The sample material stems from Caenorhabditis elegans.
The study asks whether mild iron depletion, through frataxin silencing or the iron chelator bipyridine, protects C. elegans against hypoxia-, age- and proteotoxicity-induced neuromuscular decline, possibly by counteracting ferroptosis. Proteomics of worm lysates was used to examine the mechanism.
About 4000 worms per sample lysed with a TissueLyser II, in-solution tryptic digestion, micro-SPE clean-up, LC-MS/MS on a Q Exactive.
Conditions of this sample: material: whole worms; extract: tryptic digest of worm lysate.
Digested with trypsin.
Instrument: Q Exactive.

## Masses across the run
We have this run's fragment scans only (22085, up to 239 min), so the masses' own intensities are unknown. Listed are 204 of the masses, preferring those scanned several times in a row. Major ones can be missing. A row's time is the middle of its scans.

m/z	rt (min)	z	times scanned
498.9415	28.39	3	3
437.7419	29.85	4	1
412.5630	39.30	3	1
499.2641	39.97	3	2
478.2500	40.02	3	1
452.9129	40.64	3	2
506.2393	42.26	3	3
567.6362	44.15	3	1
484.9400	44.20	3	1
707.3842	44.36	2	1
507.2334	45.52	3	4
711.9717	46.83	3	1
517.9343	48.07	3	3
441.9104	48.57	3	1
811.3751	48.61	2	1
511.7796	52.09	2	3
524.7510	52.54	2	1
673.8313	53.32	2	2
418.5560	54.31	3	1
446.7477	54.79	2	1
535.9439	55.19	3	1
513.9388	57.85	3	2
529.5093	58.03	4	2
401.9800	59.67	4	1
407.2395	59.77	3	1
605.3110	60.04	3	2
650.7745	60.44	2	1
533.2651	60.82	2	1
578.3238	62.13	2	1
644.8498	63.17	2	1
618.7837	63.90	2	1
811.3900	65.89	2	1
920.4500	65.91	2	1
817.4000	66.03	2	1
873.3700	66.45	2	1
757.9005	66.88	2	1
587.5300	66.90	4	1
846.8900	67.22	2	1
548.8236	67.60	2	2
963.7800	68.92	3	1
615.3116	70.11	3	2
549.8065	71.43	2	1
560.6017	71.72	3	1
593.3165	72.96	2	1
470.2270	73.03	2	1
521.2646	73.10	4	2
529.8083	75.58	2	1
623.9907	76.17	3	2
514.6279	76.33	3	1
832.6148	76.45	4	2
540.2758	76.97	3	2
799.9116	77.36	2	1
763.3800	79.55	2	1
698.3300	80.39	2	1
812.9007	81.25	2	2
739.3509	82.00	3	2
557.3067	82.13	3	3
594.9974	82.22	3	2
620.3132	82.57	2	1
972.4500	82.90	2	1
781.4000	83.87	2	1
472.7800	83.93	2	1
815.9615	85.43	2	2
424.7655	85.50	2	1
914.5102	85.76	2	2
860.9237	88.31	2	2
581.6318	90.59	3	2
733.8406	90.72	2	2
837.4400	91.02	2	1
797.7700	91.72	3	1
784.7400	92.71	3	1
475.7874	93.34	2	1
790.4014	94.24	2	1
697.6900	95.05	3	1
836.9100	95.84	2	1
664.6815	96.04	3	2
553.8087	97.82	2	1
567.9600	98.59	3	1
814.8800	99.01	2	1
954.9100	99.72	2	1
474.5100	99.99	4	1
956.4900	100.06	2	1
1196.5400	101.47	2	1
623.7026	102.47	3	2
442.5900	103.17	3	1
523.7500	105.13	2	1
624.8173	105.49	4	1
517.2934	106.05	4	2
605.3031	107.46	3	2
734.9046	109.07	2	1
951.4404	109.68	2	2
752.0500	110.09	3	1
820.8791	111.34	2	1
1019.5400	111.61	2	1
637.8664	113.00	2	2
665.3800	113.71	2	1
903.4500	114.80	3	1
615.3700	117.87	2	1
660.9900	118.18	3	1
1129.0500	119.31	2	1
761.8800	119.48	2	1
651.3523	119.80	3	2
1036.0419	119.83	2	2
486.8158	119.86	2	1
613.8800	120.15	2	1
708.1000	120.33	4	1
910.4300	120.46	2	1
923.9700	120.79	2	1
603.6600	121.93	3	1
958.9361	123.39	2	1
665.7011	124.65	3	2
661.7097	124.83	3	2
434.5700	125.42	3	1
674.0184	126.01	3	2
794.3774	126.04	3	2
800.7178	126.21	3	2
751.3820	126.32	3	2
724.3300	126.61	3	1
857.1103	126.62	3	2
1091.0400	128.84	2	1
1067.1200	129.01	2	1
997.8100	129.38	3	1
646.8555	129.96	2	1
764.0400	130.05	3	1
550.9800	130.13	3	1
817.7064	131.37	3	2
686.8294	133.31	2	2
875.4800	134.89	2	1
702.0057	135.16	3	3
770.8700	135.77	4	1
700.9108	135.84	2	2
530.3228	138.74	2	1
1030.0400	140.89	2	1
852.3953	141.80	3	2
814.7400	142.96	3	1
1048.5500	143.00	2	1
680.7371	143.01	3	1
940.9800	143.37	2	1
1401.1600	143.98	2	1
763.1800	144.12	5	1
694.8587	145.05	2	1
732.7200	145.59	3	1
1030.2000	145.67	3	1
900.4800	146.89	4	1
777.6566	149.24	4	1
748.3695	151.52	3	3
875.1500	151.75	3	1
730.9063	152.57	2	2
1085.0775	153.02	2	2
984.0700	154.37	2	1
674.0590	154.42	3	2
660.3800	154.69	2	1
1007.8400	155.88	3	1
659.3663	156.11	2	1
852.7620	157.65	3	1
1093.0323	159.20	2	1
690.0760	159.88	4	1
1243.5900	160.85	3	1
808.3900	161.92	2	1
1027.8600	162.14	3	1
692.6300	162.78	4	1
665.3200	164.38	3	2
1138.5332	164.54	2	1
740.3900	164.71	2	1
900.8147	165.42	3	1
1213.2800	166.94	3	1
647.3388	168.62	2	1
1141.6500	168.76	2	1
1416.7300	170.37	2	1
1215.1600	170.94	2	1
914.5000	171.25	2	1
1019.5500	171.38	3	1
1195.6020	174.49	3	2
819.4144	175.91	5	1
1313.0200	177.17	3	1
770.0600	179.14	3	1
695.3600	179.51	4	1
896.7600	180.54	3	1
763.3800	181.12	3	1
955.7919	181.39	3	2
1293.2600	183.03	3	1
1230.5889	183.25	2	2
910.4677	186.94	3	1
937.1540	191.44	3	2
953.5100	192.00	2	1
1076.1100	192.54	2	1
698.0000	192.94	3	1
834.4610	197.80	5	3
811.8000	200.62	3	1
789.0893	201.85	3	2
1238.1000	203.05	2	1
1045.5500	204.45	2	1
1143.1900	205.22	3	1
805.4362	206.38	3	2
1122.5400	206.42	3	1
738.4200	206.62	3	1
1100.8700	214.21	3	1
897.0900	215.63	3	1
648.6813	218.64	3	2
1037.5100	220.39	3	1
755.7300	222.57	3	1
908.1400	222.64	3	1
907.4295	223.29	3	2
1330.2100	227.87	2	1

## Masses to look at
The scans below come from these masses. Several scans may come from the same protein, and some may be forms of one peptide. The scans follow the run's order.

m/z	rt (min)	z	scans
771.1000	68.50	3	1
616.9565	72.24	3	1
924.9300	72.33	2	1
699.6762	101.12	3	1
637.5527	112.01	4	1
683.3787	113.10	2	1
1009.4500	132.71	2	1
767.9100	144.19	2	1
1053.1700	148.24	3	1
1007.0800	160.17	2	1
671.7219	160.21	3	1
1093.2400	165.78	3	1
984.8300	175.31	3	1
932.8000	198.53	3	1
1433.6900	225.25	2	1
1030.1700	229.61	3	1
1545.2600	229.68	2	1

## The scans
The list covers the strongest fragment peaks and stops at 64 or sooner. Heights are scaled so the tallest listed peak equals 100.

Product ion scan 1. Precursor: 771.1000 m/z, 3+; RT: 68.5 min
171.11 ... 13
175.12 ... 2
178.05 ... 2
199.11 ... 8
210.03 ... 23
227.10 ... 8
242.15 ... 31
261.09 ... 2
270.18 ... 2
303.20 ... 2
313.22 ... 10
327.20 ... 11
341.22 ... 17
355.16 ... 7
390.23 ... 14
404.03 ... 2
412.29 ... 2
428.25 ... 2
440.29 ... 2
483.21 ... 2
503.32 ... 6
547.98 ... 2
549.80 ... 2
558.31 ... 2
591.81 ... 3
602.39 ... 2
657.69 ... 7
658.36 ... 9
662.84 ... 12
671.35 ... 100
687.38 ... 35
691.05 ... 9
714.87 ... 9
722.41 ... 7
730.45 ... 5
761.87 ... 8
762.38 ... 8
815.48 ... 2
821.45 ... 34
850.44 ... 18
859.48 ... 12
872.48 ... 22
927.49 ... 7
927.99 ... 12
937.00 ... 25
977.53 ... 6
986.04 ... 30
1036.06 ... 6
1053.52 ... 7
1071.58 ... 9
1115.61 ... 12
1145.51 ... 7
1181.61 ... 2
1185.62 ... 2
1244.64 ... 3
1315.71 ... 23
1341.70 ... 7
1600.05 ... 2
Proposed sequence: GIAVVETPTKPFAGQKPGTSGLR (very high)
Fragment ions: 171.11 [b2] | 175.12 [y1] | 242.15 [b3] | 270.18 [int AVV] | 313.22 [a4] | 327.20 [int PTK] | 341.22 [b4] | 412.29 [a5] | 428.25 [int TPTK] | 440.29 [b5] | 658.36 [y13²⁺] | 687.38 [y7] | 722.41 [y14²⁺] | 815.48 [y8] | 821.45 [y16²⁺] | 927.49 [y18-H2O²⁺] | 927.99 [y18-NH3²⁺] | 977.53 [y19-NH3²⁺] | 986.04 [y19²⁺] | 1071.58 [y11] | 1315.71 [y13]
Likely also present: LSPEQQEQVISGVK, charge 2, m/z 771.41; its peaks: 303.20 [y3] | 390.23 [y4] | 503.32 [y5] | 602.39 [y6] | 730.45 [y7] | 859.48 [y8] | 1115.61 [y10] | 1244.64 [y11] | 1341.70 [y12]

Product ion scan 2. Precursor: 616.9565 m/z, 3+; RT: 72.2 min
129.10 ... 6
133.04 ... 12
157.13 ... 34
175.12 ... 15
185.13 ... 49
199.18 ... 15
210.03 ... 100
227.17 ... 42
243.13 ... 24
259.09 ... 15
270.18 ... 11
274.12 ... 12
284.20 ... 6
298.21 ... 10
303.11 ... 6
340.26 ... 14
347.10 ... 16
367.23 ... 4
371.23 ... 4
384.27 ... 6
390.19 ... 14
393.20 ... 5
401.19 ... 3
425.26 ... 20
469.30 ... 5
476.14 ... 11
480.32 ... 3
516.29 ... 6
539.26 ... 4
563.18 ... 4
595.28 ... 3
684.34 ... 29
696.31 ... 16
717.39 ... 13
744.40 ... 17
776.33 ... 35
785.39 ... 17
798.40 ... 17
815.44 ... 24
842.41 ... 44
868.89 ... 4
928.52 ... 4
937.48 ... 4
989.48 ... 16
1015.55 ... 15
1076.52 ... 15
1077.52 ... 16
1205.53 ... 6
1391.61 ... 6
Proposed sequence: IAIC(cam)GEESFGTGSDHIR (very high)
Fragment ions: 133.04 [immonium C(cam)] | 157.13 [a2] | 175.12 [y1] | 185.13 [b2] | 259.09 [int EE] | 274.12 [int IC(cam)] | 298.21 [b3] | 347.10 [int C(cam)GE] | 393.20 [y7²⁺] | 425.26 [y3] | 476.14 [int C(cam)GEE] | 684.34 [y6] | 696.31 [y13²⁺] | 776.33 [y14²⁺] | 785.39 [y7] | 842.41 [y8] | 989.48 [y9] | 1076.52 [y10] | 1077.52 [y10 isotope] | 1391.61 [y13]

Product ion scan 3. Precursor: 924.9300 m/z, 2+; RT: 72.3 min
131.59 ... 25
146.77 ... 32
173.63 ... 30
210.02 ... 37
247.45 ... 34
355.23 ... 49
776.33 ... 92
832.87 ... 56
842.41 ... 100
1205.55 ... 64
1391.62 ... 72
Same neutral mass as scan 2, at another charge and at about the same time. Recurring here: scan 2's y8, y13 and y14²⁺.
Proposed sequence: IAIC(cam)GEESFGTGSDHIR (high)
Fragment ions: 776.33 [y14²⁺] | 832.87 [y15²⁺] | 842.41 [y8] | 1205.55 [y11] | 1391.62 [y13]

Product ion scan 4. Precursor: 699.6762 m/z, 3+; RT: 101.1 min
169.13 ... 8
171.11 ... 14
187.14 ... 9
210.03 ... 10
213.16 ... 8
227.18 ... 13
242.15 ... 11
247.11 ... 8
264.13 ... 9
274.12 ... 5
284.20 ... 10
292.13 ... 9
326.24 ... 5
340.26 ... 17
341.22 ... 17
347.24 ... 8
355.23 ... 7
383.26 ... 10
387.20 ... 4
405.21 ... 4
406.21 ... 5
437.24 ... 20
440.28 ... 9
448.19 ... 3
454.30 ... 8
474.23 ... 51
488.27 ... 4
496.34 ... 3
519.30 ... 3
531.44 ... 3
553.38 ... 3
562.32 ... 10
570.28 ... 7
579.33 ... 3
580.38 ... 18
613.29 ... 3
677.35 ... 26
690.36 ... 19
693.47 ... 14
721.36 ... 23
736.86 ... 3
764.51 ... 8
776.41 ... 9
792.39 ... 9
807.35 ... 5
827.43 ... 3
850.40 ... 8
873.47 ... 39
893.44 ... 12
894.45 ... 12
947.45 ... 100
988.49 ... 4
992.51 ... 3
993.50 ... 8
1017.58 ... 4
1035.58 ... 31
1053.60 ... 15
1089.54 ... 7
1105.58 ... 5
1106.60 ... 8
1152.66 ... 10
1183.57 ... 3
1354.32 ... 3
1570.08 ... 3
Proposed sequence: VAVADNFQYTDPVDGSVATK (high)
Fragment ions: 171.11 [b2] | 242.15 [int AVA] | 341.22 [b4] | 437.24 [y9²⁺] | 448.19 [int ADNF] | 488.27 [y5-NH3] | 562.32 [y6] | 677.35 [y7] | 776.41 [y8] | 873.47 [y9] | 988.49 [y10] | 1089.54 [y11]
Likely also present: KGAPIIIADSSVPESDLAGMK, charge 3, m/z 700.38; its peaks: 406.21 [y4] | 519.30 [y5] | 580.38 [b6] | 693.47 [b7] | 721.36 [y7] | 764.51 [b8] | 850.40 [y8] | 947.45 [y9] | 1053.60 [b11] | 1152.66 [b12]

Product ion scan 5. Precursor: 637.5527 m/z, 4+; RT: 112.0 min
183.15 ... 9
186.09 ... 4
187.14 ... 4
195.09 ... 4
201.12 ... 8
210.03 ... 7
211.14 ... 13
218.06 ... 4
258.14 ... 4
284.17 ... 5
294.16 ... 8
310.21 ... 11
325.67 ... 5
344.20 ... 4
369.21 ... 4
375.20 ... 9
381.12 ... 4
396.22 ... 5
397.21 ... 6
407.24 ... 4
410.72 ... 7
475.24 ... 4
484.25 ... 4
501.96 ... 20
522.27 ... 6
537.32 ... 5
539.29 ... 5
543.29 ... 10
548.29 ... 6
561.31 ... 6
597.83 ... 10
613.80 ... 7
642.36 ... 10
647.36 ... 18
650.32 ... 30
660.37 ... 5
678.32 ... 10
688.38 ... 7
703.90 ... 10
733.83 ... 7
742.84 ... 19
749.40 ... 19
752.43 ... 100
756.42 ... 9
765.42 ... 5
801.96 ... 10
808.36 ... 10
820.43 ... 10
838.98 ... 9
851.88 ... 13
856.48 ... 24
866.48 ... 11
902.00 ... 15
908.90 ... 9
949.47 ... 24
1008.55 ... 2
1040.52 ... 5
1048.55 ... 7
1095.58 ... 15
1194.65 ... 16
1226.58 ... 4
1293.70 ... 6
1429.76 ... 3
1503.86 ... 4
Proposed sequence: QATLFVANSMEEWDAVRDHAEK (high)
Fragment ions: 258.14 [y2-H2O] | 396.22 [b4-H2O] | 397.21 [b4-NH3] | 484.25 [y4] | 543.29 [b5-H2O] | 561.31 [b5] | 613.80 [y10²⁺] | 642.36 [b6-H2O] | 660.37 [b6] | 678.32 [y11²⁺] | 733.83 [y12-H2O²⁺] | 742.84 [y12²⁺] | 808.36 [y13²⁺] | 851.88 [y14²⁺] | 908.90 [y15²⁺] | 1040.52 [y9] | 1226.58 [y10]

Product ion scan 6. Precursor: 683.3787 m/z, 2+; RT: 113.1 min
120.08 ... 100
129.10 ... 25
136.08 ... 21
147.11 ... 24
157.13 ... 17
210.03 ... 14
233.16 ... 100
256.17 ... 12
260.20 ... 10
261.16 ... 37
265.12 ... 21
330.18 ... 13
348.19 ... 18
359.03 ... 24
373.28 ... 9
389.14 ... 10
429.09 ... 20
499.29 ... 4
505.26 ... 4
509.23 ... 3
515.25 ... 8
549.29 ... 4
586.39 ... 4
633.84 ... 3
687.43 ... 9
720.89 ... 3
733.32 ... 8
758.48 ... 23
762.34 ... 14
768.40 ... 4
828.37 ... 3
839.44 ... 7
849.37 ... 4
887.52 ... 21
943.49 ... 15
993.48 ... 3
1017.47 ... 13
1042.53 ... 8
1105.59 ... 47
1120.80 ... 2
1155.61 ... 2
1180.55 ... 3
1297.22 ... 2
Proposed sequence: FLSMEATNVIIK (very high)
Fragment ions: 120.08 [immonium F] | 129.10 [y1-H2O] | 147.11 [y1] | 233.16 [a2] | 260.20 [y2] | 261.16 [b2] | 330.18 [b3-H2O] | 348.19 [b3] | 373.28 [y3] | 586.39 [y5] | 687.43 [y6] | 758.48 [y7] | 887.52 [y8] | 993.48 [b9] | 1105.59 [y10]

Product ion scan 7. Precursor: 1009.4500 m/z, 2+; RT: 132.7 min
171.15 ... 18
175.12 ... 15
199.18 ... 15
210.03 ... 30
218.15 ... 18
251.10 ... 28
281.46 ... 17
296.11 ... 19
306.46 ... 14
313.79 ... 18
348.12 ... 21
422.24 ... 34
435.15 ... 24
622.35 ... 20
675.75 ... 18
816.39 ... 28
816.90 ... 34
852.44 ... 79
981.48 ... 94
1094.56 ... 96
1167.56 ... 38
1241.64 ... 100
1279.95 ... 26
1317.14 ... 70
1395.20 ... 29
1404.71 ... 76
Proposed sequence: YSDSC(cam)YFIETESLGFAK with an M+1 precursor (very high)
Fragment ions: 218.15 [y2] | 251.10 [b2] | 348.12 [b3-H2O] | 422.24 [y4] | 435.15 [b4-H2O] | 622.35 [y6] | 852.44 [y8] | 981.48 [y9] | 1094.56 [y10] | 1241.64 [y11] | 1404.71 [y12]

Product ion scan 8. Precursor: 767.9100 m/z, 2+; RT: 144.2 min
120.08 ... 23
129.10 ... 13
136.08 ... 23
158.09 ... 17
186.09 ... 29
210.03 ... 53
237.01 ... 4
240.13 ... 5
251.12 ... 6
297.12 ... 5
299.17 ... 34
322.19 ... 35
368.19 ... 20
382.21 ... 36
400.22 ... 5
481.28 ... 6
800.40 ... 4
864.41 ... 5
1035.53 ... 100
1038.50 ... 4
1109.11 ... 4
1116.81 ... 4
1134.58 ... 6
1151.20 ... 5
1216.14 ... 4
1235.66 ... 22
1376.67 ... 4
Proposed sequence: not identified

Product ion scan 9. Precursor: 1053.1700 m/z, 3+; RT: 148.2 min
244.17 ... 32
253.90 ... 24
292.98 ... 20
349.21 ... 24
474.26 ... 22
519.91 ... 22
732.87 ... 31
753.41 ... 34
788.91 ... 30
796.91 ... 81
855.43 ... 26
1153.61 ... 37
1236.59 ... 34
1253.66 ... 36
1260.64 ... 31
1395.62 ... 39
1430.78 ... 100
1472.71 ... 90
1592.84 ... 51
Proposed sequence: GDFGIKFNC(cam)ENGGPAPDQVTDAIYQITTK with an M+1 precursor (very low); or GDFGIKFNC(cam)EN(deam)GGPAPDQVTDAIYQITTK (very low)
Fragment ions for the first candidate: 349.21 [y3] | 753.41 [y6] | 796.91 [y14²⁺] | 1153.61 [y10]

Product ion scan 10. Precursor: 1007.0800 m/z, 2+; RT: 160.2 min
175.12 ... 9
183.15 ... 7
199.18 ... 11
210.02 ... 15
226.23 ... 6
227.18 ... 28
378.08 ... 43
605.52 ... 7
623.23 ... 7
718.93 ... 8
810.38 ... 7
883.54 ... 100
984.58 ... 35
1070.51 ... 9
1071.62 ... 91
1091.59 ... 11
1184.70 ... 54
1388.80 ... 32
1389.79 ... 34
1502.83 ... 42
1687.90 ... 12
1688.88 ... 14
Proposed sequence: LIVGQNGFLSTPALSNLIR (very high)
Fragment ions: 175.12 [y1] | 199.18 [a2] | 227.18 [b2] | 883.54 [y8] | 984.58 [y9] | 1071.62 [y10] | 1184.70 [y11] | 1388.80 [y13] | 1502.83 [y14] | 1687.90 [y16]

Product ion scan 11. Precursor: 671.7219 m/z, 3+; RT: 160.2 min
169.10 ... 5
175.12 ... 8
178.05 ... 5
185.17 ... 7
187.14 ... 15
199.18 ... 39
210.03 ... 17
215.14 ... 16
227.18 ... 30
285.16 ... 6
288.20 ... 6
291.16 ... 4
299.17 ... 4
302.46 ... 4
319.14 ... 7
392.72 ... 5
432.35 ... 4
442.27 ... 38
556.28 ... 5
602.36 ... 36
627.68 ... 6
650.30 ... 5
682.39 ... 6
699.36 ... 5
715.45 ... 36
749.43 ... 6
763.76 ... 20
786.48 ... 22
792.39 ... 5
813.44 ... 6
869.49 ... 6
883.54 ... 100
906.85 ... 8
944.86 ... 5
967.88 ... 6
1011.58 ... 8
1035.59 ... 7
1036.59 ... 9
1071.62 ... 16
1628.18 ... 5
Same neutral mass as scan 10, at another charge and at about the same time. Shared peaks include that scan's b2, y1, y8 and y10.
Proposed sequence: LIVGQNGFLSTPALSNLIR (very high)
Fragment ions: 169.10 [int PA] | 175.12 [y1] | 199.18 [a2] | 227.18 [b2] | 285.16 [int VGQ] | 288.20 [y2] | 319.14 [int NGF] | 442.27 [y8²⁺] | 602.36 [y5] | 682.39 [b7] | 715.45 [y6] | 786.48 [y7] | 883.54 [y8] | 1011.58 [b10-H2O] | 1071.62 [y10]

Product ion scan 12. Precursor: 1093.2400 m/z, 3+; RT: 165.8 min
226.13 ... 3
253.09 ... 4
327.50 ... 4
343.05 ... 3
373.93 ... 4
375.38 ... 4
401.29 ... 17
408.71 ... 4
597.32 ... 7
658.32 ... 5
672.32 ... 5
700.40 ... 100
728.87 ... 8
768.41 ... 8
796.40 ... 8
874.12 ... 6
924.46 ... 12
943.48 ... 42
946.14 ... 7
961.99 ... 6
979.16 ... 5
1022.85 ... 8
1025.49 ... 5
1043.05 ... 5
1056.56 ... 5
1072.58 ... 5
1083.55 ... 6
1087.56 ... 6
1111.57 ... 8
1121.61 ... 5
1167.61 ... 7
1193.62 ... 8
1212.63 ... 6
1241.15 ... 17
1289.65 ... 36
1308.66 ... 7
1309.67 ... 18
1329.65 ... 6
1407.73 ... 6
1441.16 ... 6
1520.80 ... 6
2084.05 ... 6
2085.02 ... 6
Proposed sequence: VLLDSMHGATGPYISTILVDHLGADPSDLLR with an M+1 precursor (high)
Fragment ions: 253.09 [int DH] | 401.29 [y3] | 597.32 [y11²⁺] | 700.40 [y6] | 768.41 [a7] | 796.40 [b7] | 924.46 [b9] | 943.48 [y9] | 1025.49 [b10] | 1056.56 [y10] | 1167.61 [b22²⁺] | 1193.62 [y11] | 1212.63 [y23²⁺] | 1241.15 [y24²⁺] | 1308.66 [y12] | 1309.67 [y25²⁺] | 1407.73 [y13] | 1520.80 [y14] | 2084.05 [b20]

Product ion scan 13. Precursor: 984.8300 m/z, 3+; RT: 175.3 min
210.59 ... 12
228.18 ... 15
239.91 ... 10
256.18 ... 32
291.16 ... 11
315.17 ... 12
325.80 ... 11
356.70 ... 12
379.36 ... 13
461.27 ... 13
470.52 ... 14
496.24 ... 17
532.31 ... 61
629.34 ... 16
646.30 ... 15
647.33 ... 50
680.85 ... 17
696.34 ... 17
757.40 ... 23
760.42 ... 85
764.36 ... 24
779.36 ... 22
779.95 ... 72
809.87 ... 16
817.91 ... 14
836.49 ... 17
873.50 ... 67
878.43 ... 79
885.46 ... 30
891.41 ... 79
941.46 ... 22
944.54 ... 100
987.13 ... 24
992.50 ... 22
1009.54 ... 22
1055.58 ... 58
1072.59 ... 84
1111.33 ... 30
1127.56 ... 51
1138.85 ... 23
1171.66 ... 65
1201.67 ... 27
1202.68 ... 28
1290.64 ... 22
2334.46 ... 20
Proposed sequence: RVPEFQQQNYTENFVQAILDAGLGSK (very high)
Fragment ions: 228.18 [a2] | 256.18 [b2] | 291.16 [y3] | 315.17 [b5²⁺] | 461.27 [y5] | 532.31 [y6] | 629.34 [b5] | 647.33 [y7] | 696.34 [b11²⁺] | 757.40 [b6] | 760.42 [y8] | 873.50 [y9] | 885.46 [b7] | 891.41 [b14²⁺] | 944.54 [y10] | 1055.58 [y11-NH3] | 1072.59 [y11] | 1127.56 [b9] | 1171.66 [y12] | 1290.64 [b10]

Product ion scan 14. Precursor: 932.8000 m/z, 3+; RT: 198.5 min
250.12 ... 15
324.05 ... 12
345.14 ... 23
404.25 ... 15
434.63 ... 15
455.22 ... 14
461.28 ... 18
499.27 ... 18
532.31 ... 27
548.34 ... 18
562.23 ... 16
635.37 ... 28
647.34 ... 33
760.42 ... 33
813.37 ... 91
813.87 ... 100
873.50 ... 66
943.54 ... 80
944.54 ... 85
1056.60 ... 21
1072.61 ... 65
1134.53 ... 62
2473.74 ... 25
Relative to scan 13, this peptide measures about 156.09 Da lighter. The peaks in common include that scan's y5, y6, y7, y8, y9, y10 and y11. Moved by the same mass: scan 13's b10 to 1134.53 (b9 here).
Proposed sequence: VPEFQQQNYTENFVQAILDAGLGSK (high)
Fragment ions: 345.14 [int TEN] | 404.25 [y4] | 461.28 [y5] | 532.31 [y6] | 647.34 [y7] | 760.42 [y8] | 873.50 [y9] | 944.54 [y10] | 1072.61 [y11] | 1134.53 [b9]

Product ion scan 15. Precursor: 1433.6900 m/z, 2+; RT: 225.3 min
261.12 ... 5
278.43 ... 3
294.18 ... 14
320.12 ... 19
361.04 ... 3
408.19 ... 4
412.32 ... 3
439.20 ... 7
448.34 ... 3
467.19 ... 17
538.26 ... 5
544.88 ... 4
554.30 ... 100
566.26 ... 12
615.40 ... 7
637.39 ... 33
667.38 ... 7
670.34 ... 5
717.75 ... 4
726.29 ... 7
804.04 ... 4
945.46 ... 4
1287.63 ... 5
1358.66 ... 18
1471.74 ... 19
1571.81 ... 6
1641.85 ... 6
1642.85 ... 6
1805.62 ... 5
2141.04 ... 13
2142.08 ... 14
Proposed sequence: N(deam)GFFVC(cam)PSDSLAVIADNIDYIPYFK (very high)
Fragment ions: 261.12 [int PY] | 294.18 [y2] | 320.12 [b3] | 408.19 [int PYF] | 439.20 [a4] | 467.19 [b4] | 538.26 [a5] | 554.30 [y4] | 566.26 [b5] | 667.38 [y5] | 726.29 [b6] | 945.46 [y7] | 1287.63 [y10] | 1358.66 [y11] | 1471.74 [y12] | 1641.85 [y14] | 1642.85 [y14 isotope]

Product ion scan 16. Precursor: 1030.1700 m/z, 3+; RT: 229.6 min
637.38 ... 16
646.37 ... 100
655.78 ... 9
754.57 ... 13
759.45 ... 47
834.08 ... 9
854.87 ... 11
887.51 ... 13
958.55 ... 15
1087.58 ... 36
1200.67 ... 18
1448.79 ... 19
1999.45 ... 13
Proposed sequence: YDYENVDAAGANLLMTFLEAQLPAFVGR (high)
Fragment ions: 646.37 [y6] | 759.45 [y7] | 887.51 [y8] | 958.55 [y9] | 1087.58 [y10] | 1200.67 [y11] | 1448.79 [y13]

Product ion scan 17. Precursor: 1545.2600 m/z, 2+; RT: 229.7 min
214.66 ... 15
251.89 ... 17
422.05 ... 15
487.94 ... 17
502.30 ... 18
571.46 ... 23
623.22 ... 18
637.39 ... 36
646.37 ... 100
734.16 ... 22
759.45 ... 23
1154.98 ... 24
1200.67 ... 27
Proposed sequence: YDYENVDAAGANLLMTFLEAQLPAFVGR with an M+1 precursor (low); or YDYENVDAAGAN(deam)LLMTFLEAQLPAFVGR (very low); or YDYEN(deam)VDAAGANLLMTFLEAQLPAFVGR (very low)
Fragment ions for the first candidate: 646.37 [y6] | 759.45 [y7] | 1200.67 [y11]

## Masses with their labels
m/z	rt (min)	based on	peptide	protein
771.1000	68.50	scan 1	GIAVVETPTKPFAGQKPGTSGLR	pgm-1
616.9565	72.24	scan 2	IAIC(cam)GEESFGTGSDHIR	pgm-1
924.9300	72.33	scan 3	IAIC(cam)GEESFGTGSDHIR	pgm-1
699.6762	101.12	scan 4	VAVADNFQYTDPVDGSVATK	pgm-1
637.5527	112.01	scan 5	QATLFVANSMEEWDAVRDHAEK	clec-91
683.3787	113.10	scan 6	FLSMEATNVIIK	pgm-1
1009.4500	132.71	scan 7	YSDSC(cam)YFIETESLGFAK with an M+1 precursor	clec-91
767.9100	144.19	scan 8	no label	-
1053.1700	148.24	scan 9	GDFGIKFNC(cam)ENGGPAPDQVTDAIYQITTK with an M+1 precursor (only a guess)	pgm-1, if the peptide is right
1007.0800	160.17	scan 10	LIVGQNGFLSTPALSNLIR	pgm-1
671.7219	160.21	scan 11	LIVGQNGFLSTPALSNLIR	pgm-1
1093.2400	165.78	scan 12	VLLDSMHGATGPYISTILVDHLGADPSDLLR with an M+1 precursor	pgm-1
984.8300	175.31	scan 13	RVPEFQQQNYTENFVQAILDAGLGSK	pgm-1
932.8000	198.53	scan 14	VPEFQQQNYTENFVQAILDAGLGSK	pgm-1
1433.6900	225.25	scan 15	N(deam)GFFVC(cam)PSDSLAVIADNIDYIPYFK	pgm-1
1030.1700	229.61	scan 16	YDYENVDAAGANLLMTFLEAQLPAFVGR	pgm-1
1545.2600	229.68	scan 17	YDYENVDAAGANLLMTFLEAQLPAFVGR with an M+1 precursor (only a guess)	pgm-1, if the peptide is right

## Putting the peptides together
- Scans 1, 2, 3, 4, 6, 10, 11, 12, 13, 14, 15 and 16: 10 peptides of phosphoglucomutase (alpha-D-glucose-1,6-bisphosphate-dependent) (pgm-1, Q21742). These scans cover residues 2-24, 26-51, 65-76, 86-104, 226-256, 306-330, 377-393, 434-461 and 472-491 of its 568 residues. Scans 9 and 17 may belong here too.
- Scans 5 and 7: 2 peptides of C-type lectin domain-containing protein 91 (clec-91, Q94417). These scans cover residues 85-101 and 110-131 of its 225 residues.